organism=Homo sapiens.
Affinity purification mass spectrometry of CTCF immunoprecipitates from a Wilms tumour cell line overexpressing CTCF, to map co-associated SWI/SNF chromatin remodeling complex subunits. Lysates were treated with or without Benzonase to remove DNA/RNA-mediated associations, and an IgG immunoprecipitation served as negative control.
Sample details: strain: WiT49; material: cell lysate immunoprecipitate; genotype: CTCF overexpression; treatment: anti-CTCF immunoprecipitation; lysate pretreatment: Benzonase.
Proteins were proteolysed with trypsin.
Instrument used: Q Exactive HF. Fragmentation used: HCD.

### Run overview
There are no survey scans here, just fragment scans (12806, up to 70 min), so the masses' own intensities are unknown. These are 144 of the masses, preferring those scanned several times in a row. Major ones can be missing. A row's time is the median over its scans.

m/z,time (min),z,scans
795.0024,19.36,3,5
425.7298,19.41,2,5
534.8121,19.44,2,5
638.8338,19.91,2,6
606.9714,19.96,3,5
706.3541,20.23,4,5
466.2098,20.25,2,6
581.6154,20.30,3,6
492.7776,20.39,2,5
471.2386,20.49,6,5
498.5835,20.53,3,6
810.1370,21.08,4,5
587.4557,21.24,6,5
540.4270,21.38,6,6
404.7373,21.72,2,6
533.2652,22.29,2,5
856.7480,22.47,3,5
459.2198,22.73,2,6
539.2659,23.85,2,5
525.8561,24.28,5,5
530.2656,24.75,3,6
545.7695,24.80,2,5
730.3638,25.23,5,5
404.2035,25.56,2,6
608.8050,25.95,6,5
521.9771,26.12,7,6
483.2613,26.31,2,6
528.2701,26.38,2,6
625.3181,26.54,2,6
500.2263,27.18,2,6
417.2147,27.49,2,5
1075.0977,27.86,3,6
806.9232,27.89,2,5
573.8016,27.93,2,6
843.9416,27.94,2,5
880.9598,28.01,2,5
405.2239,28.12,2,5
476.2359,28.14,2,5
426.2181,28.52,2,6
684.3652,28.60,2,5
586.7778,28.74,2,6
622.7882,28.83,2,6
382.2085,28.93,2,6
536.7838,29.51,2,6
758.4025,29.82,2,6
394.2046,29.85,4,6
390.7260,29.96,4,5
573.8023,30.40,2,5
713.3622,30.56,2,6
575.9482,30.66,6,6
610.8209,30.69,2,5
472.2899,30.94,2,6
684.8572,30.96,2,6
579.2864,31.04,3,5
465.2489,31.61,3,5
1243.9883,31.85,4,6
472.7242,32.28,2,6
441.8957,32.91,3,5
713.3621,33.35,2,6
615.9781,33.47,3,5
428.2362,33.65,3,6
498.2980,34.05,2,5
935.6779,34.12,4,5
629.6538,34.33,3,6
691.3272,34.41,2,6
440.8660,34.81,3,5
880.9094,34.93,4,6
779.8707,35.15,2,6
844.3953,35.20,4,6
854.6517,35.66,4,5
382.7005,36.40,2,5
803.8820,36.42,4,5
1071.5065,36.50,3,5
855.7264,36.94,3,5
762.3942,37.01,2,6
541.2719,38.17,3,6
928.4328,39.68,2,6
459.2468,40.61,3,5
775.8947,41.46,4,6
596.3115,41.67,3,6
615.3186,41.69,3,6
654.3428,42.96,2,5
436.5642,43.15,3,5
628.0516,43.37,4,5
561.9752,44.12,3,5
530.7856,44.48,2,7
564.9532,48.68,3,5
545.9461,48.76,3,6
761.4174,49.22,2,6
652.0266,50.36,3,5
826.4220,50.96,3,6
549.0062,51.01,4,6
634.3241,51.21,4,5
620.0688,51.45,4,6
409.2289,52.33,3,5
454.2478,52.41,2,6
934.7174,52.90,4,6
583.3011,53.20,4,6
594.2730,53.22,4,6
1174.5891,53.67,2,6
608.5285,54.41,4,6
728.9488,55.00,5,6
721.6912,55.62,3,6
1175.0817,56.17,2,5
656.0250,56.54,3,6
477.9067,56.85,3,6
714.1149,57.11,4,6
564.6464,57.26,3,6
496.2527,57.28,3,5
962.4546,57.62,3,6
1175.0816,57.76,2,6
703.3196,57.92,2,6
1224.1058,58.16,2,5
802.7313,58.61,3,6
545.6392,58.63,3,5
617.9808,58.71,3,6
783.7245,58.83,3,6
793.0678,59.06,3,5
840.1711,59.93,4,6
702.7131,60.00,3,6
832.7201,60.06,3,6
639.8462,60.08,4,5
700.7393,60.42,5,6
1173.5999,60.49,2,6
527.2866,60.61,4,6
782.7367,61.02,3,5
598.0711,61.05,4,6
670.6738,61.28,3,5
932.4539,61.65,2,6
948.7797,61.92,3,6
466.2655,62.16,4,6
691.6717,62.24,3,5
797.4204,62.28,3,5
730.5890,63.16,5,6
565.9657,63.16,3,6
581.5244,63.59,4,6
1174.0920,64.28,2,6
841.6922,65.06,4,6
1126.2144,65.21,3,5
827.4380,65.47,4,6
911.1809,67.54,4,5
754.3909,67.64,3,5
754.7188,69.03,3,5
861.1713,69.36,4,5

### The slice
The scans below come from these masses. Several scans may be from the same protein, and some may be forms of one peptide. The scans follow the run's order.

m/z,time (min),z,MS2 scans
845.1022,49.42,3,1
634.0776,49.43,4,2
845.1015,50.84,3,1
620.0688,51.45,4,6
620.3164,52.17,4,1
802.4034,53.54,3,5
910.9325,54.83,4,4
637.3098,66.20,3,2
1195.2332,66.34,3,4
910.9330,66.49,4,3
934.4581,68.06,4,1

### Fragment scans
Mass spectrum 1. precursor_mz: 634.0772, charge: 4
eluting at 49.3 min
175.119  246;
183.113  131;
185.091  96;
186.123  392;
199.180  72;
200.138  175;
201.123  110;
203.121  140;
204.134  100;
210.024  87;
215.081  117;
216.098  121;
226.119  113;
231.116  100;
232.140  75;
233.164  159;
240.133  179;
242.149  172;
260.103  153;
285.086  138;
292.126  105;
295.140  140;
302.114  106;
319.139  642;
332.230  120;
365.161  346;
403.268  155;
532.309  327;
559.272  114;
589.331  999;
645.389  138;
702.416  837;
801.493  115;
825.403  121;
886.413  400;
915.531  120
Proposed sequence: NGFIQSLKDDPSQSTNVLGEAK(cam)K
Confidence: speculative, 30%
Also possible: NGFIQSLKDDPSQSTNVLGEAKK(cam) (speculative, 10%)
The fragments leave the site open.
Source protein: Immunoglobulin G-binding protein A (spa, P38507, Staphylococcus aureus), a common contaminant, if the peptide is right
Fragment annotation for the leading candidate: internal SL-H2O = 183.11; internal PS = 185.09; internal SL = 201.12; internal QS = 216.10; internal IQ = 242.15; b3-NH3 = 302.11; b3 = 319.14; y2 = 332.23; y3 = 403.27; y4 = 532.31; y5 = 589.33; y6 = 702.42; y7 = 801.49; y8 = 915.53

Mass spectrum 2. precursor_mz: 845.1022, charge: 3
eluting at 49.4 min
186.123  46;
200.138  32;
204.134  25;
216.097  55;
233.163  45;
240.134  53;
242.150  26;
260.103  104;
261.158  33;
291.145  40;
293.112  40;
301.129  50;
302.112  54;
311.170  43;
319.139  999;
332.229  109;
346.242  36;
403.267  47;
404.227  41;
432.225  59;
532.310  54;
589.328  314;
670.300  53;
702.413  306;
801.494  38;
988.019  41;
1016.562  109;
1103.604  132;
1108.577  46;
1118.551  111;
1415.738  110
Proposed sequence: NGFIQSLKDDPSQSTNVLGEAKK(cam)
Confidence: tentative, 55%
Also possible: NGFIQSLKDDPSQSTNVLGEAK(cam)K (speculative, 20%)
The fragments leave the site open.
Source protein: Immunoglobulin G-binding protein A (spa, P38507, Staphylococcus aureus), a common contaminant, if the peptide is right
Fragment annotation for the leading candidate: y1-H2O = 186.12; internal AK = 200.14; y1 = 204.13; internal QS = 216.10; internal FI-CO = 233.16; internal IQ = 242.15; internal FI = 261.16; a3 = 291.15; b3-H2O = 301.13; b3-NH3 = 302.11; b3 = 319.14; y2 = 332.23; y3 = 403.27; a4 = 404.23; b4 = 432.23; y4 = 532.31; y5 = 589.33; y6 = 702.41; y7 = 801.49; y9 = 1016.56; y10 = 1103.60; b10 = 1118.55; y13 = 1415.74

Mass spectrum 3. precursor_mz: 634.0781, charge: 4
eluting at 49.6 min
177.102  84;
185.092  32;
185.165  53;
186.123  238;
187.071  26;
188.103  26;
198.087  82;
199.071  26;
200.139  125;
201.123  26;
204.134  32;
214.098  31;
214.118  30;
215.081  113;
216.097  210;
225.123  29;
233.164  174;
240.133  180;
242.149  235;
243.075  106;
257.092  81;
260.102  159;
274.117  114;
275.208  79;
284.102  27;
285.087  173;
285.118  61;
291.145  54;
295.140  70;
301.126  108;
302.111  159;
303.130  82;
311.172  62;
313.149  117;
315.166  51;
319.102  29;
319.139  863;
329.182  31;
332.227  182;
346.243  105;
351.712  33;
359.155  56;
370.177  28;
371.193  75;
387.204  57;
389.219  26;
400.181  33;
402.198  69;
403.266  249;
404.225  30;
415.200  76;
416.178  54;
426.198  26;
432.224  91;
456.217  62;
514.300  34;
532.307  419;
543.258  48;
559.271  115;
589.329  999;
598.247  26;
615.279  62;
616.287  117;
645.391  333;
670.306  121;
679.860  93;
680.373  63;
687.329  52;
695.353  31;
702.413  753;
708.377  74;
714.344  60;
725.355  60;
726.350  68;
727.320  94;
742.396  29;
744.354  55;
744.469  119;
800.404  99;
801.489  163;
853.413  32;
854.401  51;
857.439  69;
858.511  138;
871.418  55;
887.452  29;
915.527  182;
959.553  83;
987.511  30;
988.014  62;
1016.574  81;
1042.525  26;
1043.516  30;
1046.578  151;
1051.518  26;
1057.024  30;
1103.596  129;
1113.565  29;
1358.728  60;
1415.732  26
Proposed sequence: NGFIQSLKDDPSQSTNVLGEAK(cam)K
Confidence: speculative, 25%
Also possible: NGFIQSLK(cam)DDPSQSTNVLGEAKK (speculative, 15%); NGFIQSLKDDPSQSTNVLGEAKK(cam) (speculative, 15%); NGFIQSLKDDPSQSTNVLGE(cam)AKK (speculative, 10%)
The fragments leave the site open.
Source protein: Immunoglobulin G-binding protein A (spa, P38507, Staphylococcus aureus), a common contaminant, if the peptide is right
Fragment annotation for the leading candidate: internal PS = 185.09; internal NV-CO = 186.12; internal GE = 187.07; internal QS-CO = 188.10; internal QS-H2O = 198.09; internal SL = 201.12; internal NV = 214.12; internal QS = 216.10; internal IQ = 242.15; internal SQS-H2O = 285.12; a3 = 291.15; internal PSQ-H2O = 295.14; b3-H2O = 301.13; b3-NH3 = 302.11; internal SQS = 303.13; internal IQS-H2O = 311.17; internal PSQ = 313.15; internal TNV = 315.17; b3 = 319.14; internal IQS = 329.18; y2 = 332.23; y6^2 = 351.71; internal KDD = 359.16; internal LGEA = 371.19; internal FIQ = 389.22; internal PSQS = 400.18; internal STNV = 402.20; y3 = 403.27; b4-NH3 = 415.20; b4 = 432.22; y4-H2O = 514.30; y4 = 532.31; b5-NH3 = 543.26; y5 = 589.33; y6 = 702.41; y13^2 = 708.38; b7-H2O = 742.40; y7 = 801.49; y16^2 = 887.45; y8 = 915.53; y18^2 = 987.51; y18^2 isotope = 988.01; y9 = 1016.57; y19-H2O^2 = 1042.53; b20-H2O^2 = 1057.02; y10 = 1103.60; y13 = 1415.73

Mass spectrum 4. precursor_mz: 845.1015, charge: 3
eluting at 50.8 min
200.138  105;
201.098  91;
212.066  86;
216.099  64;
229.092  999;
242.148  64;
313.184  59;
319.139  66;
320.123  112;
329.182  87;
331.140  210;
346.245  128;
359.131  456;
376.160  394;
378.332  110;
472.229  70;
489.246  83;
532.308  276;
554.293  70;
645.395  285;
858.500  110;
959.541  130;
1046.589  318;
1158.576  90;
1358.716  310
Proposed sequence: (cam)-NGFIQSLKDDPSQSTNVLGEAKK
Confidence: tentative, 40%
Also possible: none in contention
Source protein: Immunoglobulin G-binding protein A (spa, P38507, Staphylococcus aureus), a common contaminant, if the peptide is right
Fragment annotation: internal AK = 200.14; a2 = 201.10; b2-NH3 = 212.07; internal QS = 216.10; b2 = 229.09; internal IQ = 242.15; internal IQS = 329.18; y3 = 346.25; b3-NH3 = 359.13; b3 = 376.16; b4 = 489.25; y5 = 532.31; y6 = 645.40; y8 = 858.50; y9 = 959.54; y10 = 1046.59; y13 = 1358.72

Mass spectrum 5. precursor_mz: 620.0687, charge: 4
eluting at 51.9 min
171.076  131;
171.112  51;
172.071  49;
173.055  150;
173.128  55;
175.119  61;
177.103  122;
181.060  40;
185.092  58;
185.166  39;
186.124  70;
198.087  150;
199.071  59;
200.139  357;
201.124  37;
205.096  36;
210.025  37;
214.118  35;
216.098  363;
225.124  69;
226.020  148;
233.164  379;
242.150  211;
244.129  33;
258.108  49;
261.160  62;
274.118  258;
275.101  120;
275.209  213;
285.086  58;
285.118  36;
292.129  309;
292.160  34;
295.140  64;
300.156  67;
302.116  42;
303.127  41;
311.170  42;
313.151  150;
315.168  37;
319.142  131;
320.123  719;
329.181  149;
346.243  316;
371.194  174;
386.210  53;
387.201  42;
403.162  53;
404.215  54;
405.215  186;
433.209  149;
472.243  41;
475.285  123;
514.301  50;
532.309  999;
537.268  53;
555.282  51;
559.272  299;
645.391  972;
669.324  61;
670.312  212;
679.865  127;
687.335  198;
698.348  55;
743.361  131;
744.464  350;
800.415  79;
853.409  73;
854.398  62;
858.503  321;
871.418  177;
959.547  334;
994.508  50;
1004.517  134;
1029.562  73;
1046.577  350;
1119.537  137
Proposed sequence: N(deam)GFIQSLKDDPSQSTNVLGEAKK
Confidence: good, 95%
Also possible: none in contention
Source protein: Immunoglobulin G-binding protein A (spa, P38507, Staphylococcus aureus), a common contaminant
Fragment annotation: internal LG = 171.11; b2 = 173.06; internal SL-CO = 173.13; internal GF-CO = 177.10; internal PS = 185.09; internal NV-CO = 186.12; internal QS-H2O = 198.09; internal AK = 200.14; internal SL = 201.12; internal GF = 205.10; internal NV = 214.12; internal QS = 216.10; internal FI-CO = 233.16; internal IQ = 242.15; internal KD = 244.13; internal GEA = 258.11; internal FI = 261.16; y2 = 275.21; a3 = 292.13; internal PSQ-H2O = 295.14; internal LGE = 300.16; b3-H2O = 302.12; internal IQS-H2O = 311.17; internal PSQ = 313.15; internal TNV = 315.17; b3 = 320.12; internal IQS = 329.18; y3 = 346.24; internal LGEA = 371.19; a4 = 405.22; b4 = 433.21; internal LKDD = 472.24; y4 = 475.29; y5-H2O = 514.30; y5 = 532.31; y6 = 645.39; y13^2 = 679.87; b7-H2O = 743.36; y7 = 744.46; y8 = 858.50; y9 = 959.55; b9 = 1004.52; y10-NH3 = 1029.56; y10 = 1046.58; b10 = 1119.54

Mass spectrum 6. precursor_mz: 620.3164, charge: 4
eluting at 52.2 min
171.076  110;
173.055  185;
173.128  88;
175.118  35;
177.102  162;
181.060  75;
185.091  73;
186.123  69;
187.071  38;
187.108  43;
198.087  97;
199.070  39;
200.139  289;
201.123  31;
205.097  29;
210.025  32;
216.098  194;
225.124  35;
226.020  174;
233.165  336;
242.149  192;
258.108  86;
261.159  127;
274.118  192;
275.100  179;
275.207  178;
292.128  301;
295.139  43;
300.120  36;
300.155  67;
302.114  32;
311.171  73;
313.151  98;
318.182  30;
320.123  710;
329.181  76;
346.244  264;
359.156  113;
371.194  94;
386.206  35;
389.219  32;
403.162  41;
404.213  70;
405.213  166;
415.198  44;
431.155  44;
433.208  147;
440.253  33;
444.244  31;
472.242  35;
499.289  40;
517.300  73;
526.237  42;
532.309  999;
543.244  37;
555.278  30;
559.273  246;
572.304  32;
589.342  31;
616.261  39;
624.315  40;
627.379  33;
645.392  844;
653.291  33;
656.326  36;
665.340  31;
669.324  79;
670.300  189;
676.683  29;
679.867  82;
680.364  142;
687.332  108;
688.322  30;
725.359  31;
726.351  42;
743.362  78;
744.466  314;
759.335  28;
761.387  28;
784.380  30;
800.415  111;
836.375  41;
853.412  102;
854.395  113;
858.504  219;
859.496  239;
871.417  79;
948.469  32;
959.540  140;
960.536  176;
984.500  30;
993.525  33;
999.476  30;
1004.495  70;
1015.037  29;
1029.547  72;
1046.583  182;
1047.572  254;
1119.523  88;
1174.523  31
Compared with scan 5, the neutral mass is about 0.99 Da heavier. Shared peaks include that scan's b4, b9, b10, y2, y3, y5, y6 and y7. Moved by the same mass, divided by the ion's charge: that scan's y8 to 859.50, y9 to 960.54, y10 to 1047.57, y13^2 to 680.36.
Proposed sequence: N(deam)GFIQSLKDDPSQSTN(deam)VLGEAKK
Confidence: tentative, 55%
Also possible: N(deam)GFIQSLKDDPSQSTNVLGEAKK at M+1 (speculative, 35%); N(deam)GFIQSLKDDPSQ(deam)STNVLGEAKK (speculative, 5%)
Source protein: Immunoglobulin G-binding protein A (spa, P38507, Staphylococcus aureus), a common contaminant
Fragment annotation for the leading candidate: b2 = 173.06; internal SL-CO = 173.13; internal GF-CO = 177.10; internal PS = 185.09; internal GE = 187.07; internal QS-H2O = 198.09; internal AK = 200.14; internal SL = 201.12; internal GF = 205.10; internal QS = 216.10; internal FI-CO = 233.17; internal IQ = 242.15; internal GEA = 258.11; internal FI = 261.16; y2 = 275.21; a3 = 292.13; internal PSQ-H2O = 295.14; internal DPS = 300.12; internal LGE = 300.16; b3-H2O = 302.11; internal IQS-H2O = 311.17; internal PSQ = 313.15; internal GFI = 318.18; b3 = 320.12; internal IQS = 329.18; y3 = 346.24; internal KDD = 359.16; internal LGEA = 371.19; internal GEAK = 386.21; internal FIQ = 389.22; a4 = 405.21; b4-H2O = 415.20; b4 = 433.21; internal SLKD = 444.24; internal LKDD = 472.24; y5 = 532.31; internal PSQSTN(deam) = 616.26; y6-H2O = 627.38; y6 = 645.39; y13^2 = 680.36; b7-H2O = 743.36; y7 = 744.47; b7 = 761.39; y8 = 859.50; y9 = 960.54; b9 = 1004.50; y10-H2O = 1029.55; y10 = 1047.57; b10 = 1119.52

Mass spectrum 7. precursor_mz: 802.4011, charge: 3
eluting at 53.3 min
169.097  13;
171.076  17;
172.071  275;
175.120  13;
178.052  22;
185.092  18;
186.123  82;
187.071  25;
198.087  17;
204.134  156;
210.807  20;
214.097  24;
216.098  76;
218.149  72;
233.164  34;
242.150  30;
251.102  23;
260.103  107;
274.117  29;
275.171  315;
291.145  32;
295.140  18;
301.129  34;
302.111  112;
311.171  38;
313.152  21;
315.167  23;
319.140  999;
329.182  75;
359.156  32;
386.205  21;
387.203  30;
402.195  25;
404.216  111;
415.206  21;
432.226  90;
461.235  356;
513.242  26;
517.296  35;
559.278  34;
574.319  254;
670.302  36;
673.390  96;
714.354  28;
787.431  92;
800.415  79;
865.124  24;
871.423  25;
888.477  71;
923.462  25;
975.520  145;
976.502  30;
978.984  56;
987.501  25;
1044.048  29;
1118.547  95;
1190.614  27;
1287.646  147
Proposed sequence: NGFIQSLKDDPSQSTNVLGEAK(cam)
Confidence: fair, 70%
Also possible: NGFIQSLKDDPSQSTNVLGE(cam)AK (speculative, 5%)
The fragments leave the site open.
Source protein: Immunoglobulin G-binding protein A (spa, P38507, Staphylococcus aureus), a common contaminant, if the peptide is right
Fragment annotation for the leading candidate: b2 = 172.07; internal PS = 185.09; y1-H2O = 186.12; internal GE = 187.07; internal QS-H2O = 198.09; y1 = 204.13; internal QS = 216.10; internal IQ = 242.15; y2 = 275.17; a3 = 291.15; internal PSQ-H2O = 295.14; b3-H2O = 301.13; b3-NH3 = 302.11; internal IQS-H2O = 311.17; internal PSQ = 313.15; internal TNV = 315.17; b3 = 319.14; internal IQS = 329.18; internal KDD = 359.16; y3-H2O = 386.21; internal STNV = 402.20; y3 = 404.22; b4 = 432.23; y4 = 461.24; y5 = 574.32; y6 = 673.39; y7 = 787.43; y16-NH3^2 = 871.42; y17^2 = 923.46; y9 = 975.52; y18-NH3^2 = 978.98; y18^2 = 987.50; b10 = 1118.55; y11 = 1190.61; y12 = 1287.65

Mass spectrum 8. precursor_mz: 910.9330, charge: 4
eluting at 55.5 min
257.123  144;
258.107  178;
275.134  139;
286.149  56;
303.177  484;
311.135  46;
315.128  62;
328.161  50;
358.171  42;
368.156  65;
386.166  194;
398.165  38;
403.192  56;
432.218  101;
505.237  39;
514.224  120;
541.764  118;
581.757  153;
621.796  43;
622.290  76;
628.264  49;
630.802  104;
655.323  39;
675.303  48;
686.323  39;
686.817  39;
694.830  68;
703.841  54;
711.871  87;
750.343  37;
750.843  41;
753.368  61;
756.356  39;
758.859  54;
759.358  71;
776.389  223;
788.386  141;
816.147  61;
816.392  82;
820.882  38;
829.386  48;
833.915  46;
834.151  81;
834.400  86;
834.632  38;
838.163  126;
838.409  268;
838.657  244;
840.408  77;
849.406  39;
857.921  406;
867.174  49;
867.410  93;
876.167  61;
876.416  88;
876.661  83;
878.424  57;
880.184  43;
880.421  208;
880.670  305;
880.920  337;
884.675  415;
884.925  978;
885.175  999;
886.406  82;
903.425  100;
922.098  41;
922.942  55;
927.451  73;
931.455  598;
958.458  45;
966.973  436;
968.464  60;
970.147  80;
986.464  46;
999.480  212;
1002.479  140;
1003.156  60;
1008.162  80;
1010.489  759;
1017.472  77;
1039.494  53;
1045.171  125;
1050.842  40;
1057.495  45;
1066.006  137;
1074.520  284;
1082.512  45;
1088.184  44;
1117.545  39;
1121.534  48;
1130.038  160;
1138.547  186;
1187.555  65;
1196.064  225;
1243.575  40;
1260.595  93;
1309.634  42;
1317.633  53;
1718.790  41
Proposed sequence: no confident match

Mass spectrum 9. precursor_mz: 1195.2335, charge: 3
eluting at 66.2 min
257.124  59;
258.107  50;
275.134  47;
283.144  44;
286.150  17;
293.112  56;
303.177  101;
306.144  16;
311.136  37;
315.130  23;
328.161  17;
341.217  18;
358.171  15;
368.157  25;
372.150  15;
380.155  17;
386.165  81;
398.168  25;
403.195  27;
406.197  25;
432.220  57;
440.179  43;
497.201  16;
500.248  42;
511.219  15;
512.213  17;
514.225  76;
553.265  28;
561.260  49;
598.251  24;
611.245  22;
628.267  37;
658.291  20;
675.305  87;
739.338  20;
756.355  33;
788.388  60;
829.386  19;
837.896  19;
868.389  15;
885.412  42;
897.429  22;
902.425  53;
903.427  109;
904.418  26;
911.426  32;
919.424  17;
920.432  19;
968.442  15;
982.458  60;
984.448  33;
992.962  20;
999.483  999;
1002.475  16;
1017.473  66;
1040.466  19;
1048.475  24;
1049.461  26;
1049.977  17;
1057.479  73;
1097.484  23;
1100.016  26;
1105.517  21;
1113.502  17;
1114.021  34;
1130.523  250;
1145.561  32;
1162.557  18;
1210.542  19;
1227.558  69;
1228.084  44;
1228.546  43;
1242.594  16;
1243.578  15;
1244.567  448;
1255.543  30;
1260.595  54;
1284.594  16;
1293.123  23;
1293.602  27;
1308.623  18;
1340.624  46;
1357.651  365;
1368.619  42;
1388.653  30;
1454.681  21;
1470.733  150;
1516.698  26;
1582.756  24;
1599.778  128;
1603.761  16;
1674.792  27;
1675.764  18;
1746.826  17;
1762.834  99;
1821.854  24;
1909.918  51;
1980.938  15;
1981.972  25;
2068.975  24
Proposed sequence: ADAQQNKFNKDQQSAFYEILNMPNLNEEQR
Confidence: firm, 99%
Also possible: none in contention
Source protein: Immunoglobulin G-binding protein A (spa, P38507, Staphylococcus aureus), a common contaminant
Fragment annotation: internal QQ = 257.12; b3 = 258.11; internal FY-CO = 283.14; y2-NH3 = 286.15; internal YE = 293.11; y2 = 303.18; internal SAF = 306.14; internal FY = 311.14; internal DAQ = 315.13; internal AQQ = 328.16; internal ILN = 341.22; a4 = 358.17; b4-H2O = 368.16; internal DQQ = 372.15; b4 = 386.17; internal YEI = 406.20; y3 = 432.22; internal FYE = 440.18; b5-NH3 = 497.20; y8^2 = 500.25; internal AFYE = 511.22; b5 = 514.23; internal FYEI = 553.27; y4 = 561.26; b6-NH3 = 611.25; b6 = 628.27; y5 = 675.31; b7-NH3 = 739.34; b7 = 756.36; y6 = 788.39; b15-NH3^2 = 829.39; b15^2 = 837.90; b8-H2O = 885.41; y7 = 902.43; b8 = 903.43; b16^2 = 911.43; y8-NH3 = 982.46; b17-NH3^2 = 984.45; b17^2 = 992.96; y8 = 999.48; b9 = 1017.47; b18-H2O^2 = 1048.48; b18^2 = 1057.48; b19-NH3^2 = 1105.52; y9-NH3 = 1113.50; b19^2 = 1114.02; y9 = 1130.52; b10 = 1145.56; y19^2 = 1162.56; b11-H2O = 1242.59; b11-NH3 = 1243.58; y10 = 1244.57; b11 = 1260.60; b22-NH3^2 = 1284.59; y11-NH3 = 1340.62; y11 = 1357.65; b12 = 1388.65; y12 = 1470.73; b13 = 1516.70; y13-NH3 = 1582.76; y13 = 1599.78; b14 = 1603.76; b15 = 1674.79; y14 = 1762.83; b16 = 1821.85; y15 = 1909.92; y16 = 1980.94

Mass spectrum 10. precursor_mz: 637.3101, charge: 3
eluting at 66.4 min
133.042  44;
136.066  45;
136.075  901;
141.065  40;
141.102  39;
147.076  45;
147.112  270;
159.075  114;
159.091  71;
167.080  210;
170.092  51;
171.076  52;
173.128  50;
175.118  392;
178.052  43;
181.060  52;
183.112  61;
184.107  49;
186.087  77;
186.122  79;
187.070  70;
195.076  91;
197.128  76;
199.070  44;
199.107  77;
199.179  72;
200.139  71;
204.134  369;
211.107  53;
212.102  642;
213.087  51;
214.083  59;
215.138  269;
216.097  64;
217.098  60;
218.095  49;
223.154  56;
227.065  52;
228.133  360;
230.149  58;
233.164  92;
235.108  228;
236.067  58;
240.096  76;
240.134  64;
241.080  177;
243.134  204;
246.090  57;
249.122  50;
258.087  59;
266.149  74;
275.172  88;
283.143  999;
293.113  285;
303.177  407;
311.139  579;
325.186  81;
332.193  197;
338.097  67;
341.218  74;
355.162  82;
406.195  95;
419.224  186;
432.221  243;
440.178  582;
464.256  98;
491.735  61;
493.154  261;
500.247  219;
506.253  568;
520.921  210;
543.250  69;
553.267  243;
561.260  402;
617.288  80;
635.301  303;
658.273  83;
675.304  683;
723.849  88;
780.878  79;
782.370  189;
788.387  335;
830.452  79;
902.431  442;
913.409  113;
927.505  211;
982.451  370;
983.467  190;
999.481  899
Against scan 9, the neutral mass is about 1673.77 Da lighter. Recurring here: scan 9's y2, y3, y4, y5, y6, y7, y8 and y8^2.
Proposed sequence: FYEILNMPNLNEEQR
Confidence: firm, 99%
Also possible: none in contention
Source protein: Immunoglobulin G-binding protein A (spa, P38507, Staphylococcus aureus), a common contaminant
Fragment annotation: imm(Y) = 136.08; y1 = 175.12; internal PN-CO = 184.11; internal LN-CO = 200.14; internal PN = 212.10; internal EI-CO = 215.14; internal NM-CO = 218.10; internal LN = 228.13; internal EI = 243.13; internal NM = 246.09; a2 = 283.14; internal YE = 293.11; y2 = 303.18; b2 = 311.14; internal PNL = 325.19; internal ILN = 341.22; internal YEI = 406.20; y3 = 432.22; b3 = 440.18; y8-NH3^2 = 491.74; y8^2 = 500.25; y4-H2O = 543.25; b4 = 553.27; y4 = 561.26; y5-NH3 = 658.27; y5 = 675.30; y6 = 788.39; y7 = 902.43; y8-NH3 = 982.45; y8 = 999.48

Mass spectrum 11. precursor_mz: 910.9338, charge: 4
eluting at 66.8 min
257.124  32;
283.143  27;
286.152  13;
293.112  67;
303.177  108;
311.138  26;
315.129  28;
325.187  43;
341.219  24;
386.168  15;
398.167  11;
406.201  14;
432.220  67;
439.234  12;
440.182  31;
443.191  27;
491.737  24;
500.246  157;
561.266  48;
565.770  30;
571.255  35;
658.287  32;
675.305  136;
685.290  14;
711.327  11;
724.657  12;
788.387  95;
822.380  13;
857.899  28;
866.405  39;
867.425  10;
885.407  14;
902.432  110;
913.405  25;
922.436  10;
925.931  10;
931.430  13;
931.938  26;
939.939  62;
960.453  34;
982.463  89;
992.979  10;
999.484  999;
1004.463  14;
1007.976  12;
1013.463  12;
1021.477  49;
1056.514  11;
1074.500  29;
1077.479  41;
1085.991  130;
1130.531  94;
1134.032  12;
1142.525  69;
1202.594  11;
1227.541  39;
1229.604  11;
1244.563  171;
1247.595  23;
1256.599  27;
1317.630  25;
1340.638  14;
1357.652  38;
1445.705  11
Compared with scan 9, the neutral mass is about 57.03 Da heavier. The peaks in common include that scan's y5, y6, y7, y8, y8^2, y9, y10 and y11. Moved by the same mass: scan 9's b3 to 315.13, b4 to 443.19, b5 to 571.26, b6 to 685.29, b8 to 960.45.
Proposed sequence: (cam)-ADAQQNKFNKDQQSAFYEILNMPNLNEEQR
Confidence: fair, 65%
Also possible: none in contention
Source protein: Immunoglobulin G-binding protein A (spa, P38507, Staphylococcus aureus), a common contaminant, if the peptide is right
Fragment annotation: internal QQ = 257.12; internal FY-CO = 283.14; y2-NH3 = 286.15; internal YE = 293.11; y2 = 303.18; internal FY = 311.14; b3 = 315.13; internal PNL = 325.19; internal ILN = 341.22; y3 = 432.22; internal FYE = 440.18; b4 = 443.19; y8-NH3^2 = 491.74; y8^2 = 500.25; y4 = 561.27; y9^2 = 565.77; b5 = 571.26; y5-NH3 = 658.29; y5 = 675.31; b6 = 685.29; y6 = 788.39; b14-NH3^2 = 822.38; b15-NH3^2 = 857.90; b15^2 = 866.41; y7-NH3 = 885.41; y7 = 902.43; b16-NH3^2 = 931.43; b16-NH3^2 isotope = 931.94; b16^2 = 939.94; b8 = 960.45; y8-NH3 = 982.46; y8 = 999.48; b17^2 = 1021.48; b9 = 1074.50; b18-NH3^2 = 1077.48; b18^2 = 1085.99; y9 = 1130.53; b19-NH3^2 = 1134.03; b19^2 = 1142.53; b10 = 1202.59; y10-NH3 = 1227.54; y10 = 1244.56; b21-NH3^2 = 1247.60; b11 = 1317.63; y11-NH3 = 1340.64; y11 = 1357.65

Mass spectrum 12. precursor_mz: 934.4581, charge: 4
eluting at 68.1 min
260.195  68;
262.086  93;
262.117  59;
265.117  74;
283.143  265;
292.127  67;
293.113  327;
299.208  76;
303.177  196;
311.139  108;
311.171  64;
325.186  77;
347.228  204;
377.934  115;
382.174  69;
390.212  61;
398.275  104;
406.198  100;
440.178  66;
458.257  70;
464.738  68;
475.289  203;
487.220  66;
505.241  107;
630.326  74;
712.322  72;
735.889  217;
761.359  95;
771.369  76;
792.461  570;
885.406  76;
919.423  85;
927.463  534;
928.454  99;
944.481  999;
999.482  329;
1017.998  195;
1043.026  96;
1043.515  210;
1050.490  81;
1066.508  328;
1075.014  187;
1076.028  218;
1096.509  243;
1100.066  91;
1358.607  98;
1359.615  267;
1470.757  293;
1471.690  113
Proposed sequence: FNKDQQSAFYEILNM(ox)PNLNEEQRN(deam)GFIQSLK at M+2
Confidence: fair, 80%
Also possible: none in contention
Source protein: Immunoglobulin G-binding protein A (spa, P38507, Staphylococcus aureus), a common contaminant, if the peptide is right
Fragment annotation: y2 = 260.20; internal NM(ox) = 262.09; b2 = 262.12; internal YE-CO = 265.12; internal FY-CO = 283.14; internal YE = 293.11; internal FY = 311.14; internal PNL = 325.19; y3 = 347.23; internal AFY = 382.17; b3 = 390.21; internal YEI = 406.20; internal FYE = 440.18; y4-NH3 = 458.26; y4 = 475.29; b4 = 505.24; b6 = 761.36; y7 = 792.46; b8 = 919.42; y16^2 = 944.48; y17^2 = 1018.00; y18-CH4SO^2 = 1043.03; b9 = 1066.51; y18^2 = 1075.01; b11 = 1358.61; b11 isotope = 1359.62; b12 = 1471.69

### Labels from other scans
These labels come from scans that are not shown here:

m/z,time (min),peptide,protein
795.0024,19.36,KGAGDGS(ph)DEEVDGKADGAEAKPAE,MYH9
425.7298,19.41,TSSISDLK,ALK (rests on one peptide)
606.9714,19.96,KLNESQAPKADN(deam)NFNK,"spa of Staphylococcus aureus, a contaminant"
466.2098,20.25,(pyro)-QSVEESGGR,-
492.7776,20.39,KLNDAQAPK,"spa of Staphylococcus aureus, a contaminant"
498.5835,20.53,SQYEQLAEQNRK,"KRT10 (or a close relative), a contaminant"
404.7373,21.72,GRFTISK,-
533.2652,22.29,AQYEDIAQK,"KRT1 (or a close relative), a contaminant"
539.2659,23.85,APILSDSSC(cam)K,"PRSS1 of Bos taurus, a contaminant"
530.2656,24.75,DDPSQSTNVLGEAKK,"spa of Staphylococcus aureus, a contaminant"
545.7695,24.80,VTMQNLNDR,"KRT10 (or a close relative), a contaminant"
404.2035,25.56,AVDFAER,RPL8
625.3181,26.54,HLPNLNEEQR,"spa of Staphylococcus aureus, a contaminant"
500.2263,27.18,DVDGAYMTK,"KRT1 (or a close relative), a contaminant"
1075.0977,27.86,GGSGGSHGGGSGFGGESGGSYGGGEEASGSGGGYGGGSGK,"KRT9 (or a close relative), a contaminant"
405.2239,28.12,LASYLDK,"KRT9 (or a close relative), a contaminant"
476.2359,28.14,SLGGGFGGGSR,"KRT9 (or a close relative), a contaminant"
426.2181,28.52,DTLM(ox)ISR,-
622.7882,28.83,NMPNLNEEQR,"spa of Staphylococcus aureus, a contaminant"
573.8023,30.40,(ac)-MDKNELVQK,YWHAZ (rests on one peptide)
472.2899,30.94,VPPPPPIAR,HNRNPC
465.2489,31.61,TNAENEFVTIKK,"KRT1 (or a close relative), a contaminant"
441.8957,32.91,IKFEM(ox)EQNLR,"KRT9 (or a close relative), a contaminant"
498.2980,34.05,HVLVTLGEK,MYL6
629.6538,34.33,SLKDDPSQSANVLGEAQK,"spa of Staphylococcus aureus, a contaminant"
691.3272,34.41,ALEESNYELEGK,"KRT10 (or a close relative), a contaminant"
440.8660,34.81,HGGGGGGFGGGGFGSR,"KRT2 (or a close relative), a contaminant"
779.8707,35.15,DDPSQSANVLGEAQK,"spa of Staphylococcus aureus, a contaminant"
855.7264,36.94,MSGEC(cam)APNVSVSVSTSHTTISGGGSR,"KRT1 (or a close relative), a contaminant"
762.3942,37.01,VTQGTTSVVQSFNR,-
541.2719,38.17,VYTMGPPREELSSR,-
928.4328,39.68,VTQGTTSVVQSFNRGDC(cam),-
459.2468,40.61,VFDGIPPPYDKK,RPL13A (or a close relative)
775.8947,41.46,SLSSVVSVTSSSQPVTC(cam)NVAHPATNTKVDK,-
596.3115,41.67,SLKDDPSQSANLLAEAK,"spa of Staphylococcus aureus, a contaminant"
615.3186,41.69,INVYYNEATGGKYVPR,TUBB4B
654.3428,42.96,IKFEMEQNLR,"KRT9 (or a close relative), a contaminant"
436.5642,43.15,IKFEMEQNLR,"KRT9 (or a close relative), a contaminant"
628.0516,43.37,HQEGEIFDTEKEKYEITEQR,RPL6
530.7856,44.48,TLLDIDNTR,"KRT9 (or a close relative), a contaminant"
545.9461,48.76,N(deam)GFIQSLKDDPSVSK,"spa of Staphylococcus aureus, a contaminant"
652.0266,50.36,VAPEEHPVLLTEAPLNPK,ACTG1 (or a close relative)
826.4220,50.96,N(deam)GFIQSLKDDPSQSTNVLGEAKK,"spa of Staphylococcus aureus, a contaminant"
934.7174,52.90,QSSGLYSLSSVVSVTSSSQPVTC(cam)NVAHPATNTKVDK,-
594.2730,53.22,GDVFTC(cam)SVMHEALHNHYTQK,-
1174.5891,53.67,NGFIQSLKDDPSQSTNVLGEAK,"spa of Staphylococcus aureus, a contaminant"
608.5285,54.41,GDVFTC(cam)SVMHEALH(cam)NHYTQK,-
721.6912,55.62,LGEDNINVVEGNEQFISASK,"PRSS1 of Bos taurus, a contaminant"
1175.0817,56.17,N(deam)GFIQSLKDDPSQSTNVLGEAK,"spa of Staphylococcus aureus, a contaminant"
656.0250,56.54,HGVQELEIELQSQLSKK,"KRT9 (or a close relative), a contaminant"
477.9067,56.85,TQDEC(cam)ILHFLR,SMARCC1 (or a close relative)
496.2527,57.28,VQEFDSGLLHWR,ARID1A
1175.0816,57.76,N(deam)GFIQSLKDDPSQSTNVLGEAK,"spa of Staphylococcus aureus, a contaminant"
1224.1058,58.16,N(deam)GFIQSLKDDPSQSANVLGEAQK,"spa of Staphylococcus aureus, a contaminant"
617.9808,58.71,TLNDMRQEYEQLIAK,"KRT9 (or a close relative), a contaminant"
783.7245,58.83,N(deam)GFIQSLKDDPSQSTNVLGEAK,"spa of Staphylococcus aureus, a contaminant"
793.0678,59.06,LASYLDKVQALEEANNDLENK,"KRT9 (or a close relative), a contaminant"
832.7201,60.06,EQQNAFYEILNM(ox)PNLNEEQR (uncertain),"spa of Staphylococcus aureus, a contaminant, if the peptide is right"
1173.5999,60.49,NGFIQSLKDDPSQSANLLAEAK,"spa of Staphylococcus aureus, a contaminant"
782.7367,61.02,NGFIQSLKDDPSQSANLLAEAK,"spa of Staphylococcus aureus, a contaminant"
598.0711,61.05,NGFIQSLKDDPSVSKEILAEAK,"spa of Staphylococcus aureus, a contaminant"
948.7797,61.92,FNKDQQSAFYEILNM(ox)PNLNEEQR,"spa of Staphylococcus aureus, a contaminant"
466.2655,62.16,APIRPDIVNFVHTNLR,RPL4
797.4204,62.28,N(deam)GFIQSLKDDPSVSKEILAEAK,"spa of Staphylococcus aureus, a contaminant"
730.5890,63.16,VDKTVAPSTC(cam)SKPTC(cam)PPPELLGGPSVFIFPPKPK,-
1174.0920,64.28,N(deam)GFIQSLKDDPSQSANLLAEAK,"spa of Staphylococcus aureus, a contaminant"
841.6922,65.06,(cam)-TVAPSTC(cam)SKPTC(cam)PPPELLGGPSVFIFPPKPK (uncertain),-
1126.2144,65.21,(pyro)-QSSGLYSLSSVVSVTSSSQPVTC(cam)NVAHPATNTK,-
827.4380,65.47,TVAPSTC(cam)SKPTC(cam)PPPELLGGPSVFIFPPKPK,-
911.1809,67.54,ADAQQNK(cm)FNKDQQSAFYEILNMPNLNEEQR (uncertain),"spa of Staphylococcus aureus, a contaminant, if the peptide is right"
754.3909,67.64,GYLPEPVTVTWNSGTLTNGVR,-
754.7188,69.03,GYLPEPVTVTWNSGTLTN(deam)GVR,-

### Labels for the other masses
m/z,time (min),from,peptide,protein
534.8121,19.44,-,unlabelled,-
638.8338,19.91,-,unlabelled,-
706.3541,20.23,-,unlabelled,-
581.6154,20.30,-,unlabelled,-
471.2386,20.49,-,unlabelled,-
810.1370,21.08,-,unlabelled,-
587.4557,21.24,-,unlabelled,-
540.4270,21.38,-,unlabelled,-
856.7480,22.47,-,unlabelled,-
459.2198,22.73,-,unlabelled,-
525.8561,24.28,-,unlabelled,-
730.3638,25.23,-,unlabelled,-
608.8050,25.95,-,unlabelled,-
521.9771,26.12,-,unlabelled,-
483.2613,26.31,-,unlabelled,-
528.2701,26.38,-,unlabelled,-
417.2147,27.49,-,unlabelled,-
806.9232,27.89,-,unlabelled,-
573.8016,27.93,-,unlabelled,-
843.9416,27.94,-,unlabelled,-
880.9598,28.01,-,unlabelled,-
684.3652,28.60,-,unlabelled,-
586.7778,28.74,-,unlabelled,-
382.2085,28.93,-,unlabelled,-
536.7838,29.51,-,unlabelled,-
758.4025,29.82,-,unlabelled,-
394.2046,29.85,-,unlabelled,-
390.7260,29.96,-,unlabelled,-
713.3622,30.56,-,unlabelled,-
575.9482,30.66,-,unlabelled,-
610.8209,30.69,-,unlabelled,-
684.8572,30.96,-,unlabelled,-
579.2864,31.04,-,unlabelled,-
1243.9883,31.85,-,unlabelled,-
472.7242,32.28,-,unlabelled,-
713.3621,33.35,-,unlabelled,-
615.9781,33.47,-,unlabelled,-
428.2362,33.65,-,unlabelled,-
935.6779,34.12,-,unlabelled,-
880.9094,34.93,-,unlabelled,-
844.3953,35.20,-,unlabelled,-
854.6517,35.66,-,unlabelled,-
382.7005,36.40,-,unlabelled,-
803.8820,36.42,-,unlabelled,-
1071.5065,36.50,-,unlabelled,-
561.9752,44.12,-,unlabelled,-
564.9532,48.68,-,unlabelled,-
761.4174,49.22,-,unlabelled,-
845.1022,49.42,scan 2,NGFIQSLKDDPSQSTNVLGEAKK(cam) (uncertain),"spa of Staphylococcus aureus, a contaminant, if the peptide is right"
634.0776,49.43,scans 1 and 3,NGFIQSLKDDPSQSTNVLGEAK(cam)K (only a guess),"spa of Staphylococcus aureus, a contaminant, if the peptide is right"
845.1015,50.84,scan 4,(cam)-NGFIQSLKDDPSQSTNVLGEAKK (only a guess),"spa of Staphylococcus aureus, a contaminant, if the peptide is right"
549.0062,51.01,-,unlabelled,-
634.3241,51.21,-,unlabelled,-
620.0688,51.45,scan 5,N(deam)GFIQSLKDDPSQSTNVLGEAKK,"spa of Staphylococcus aureus, a contaminant"
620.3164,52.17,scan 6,N(deam)GFIQSLKDDPSQSTN(deam)VLGEAKK (modification uncertain),"spa of Staphylococcus aureus, a contaminant"
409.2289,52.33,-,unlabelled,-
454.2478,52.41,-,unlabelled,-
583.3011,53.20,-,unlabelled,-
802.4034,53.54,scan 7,NGFIQSLKDDPSQSTNVLGEAK(cam) (uncertain),"spa of Staphylococcus aureus, a contaminant, if the peptide is right"
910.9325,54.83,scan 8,unlabelled,-
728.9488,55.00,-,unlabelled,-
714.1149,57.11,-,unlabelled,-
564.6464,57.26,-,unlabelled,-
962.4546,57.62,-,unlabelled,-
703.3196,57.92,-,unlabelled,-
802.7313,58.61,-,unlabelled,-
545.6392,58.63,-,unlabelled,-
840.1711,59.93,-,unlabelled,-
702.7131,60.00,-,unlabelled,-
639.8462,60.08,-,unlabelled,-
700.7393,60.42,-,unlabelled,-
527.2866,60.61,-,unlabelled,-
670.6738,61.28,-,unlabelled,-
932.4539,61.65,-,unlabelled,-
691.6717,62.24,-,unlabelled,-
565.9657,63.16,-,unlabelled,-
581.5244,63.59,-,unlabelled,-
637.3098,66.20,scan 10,FYEILNMPNLNEEQR,"spa of Staphylococcus aureus, a contaminant"
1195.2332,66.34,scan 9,ADAQQNKFNKDQQSAFYEILNMPNLNEEQR,"spa of Staphylococcus aureus, a contaminant"
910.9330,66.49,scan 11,(cam)-ADAQQNKFNKDQQSAFYEILNMPNLNEEQR (uncertain),"spa of Staphylococcus aureus, a contaminant, if the peptide is right"
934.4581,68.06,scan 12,FNKDQQSAFYEILNM(ox)PNLNEEQRN(deam)GFIQSLK at M+2 (uncertain),"spa of Staphylococcus aureus, a contaminant, if the peptide is right"
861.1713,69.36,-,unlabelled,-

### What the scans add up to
- Scans 5, 6, 9 and 10: 3 peptides of Immunoglobulin G-binding protein A (spa, P38507, Staphylococcus aureus), a common contaminant. These scans cover residues 93-145 of its 508 residues. Scans 1, 2, 3, 4, 7, 11 and 12 may belong here too.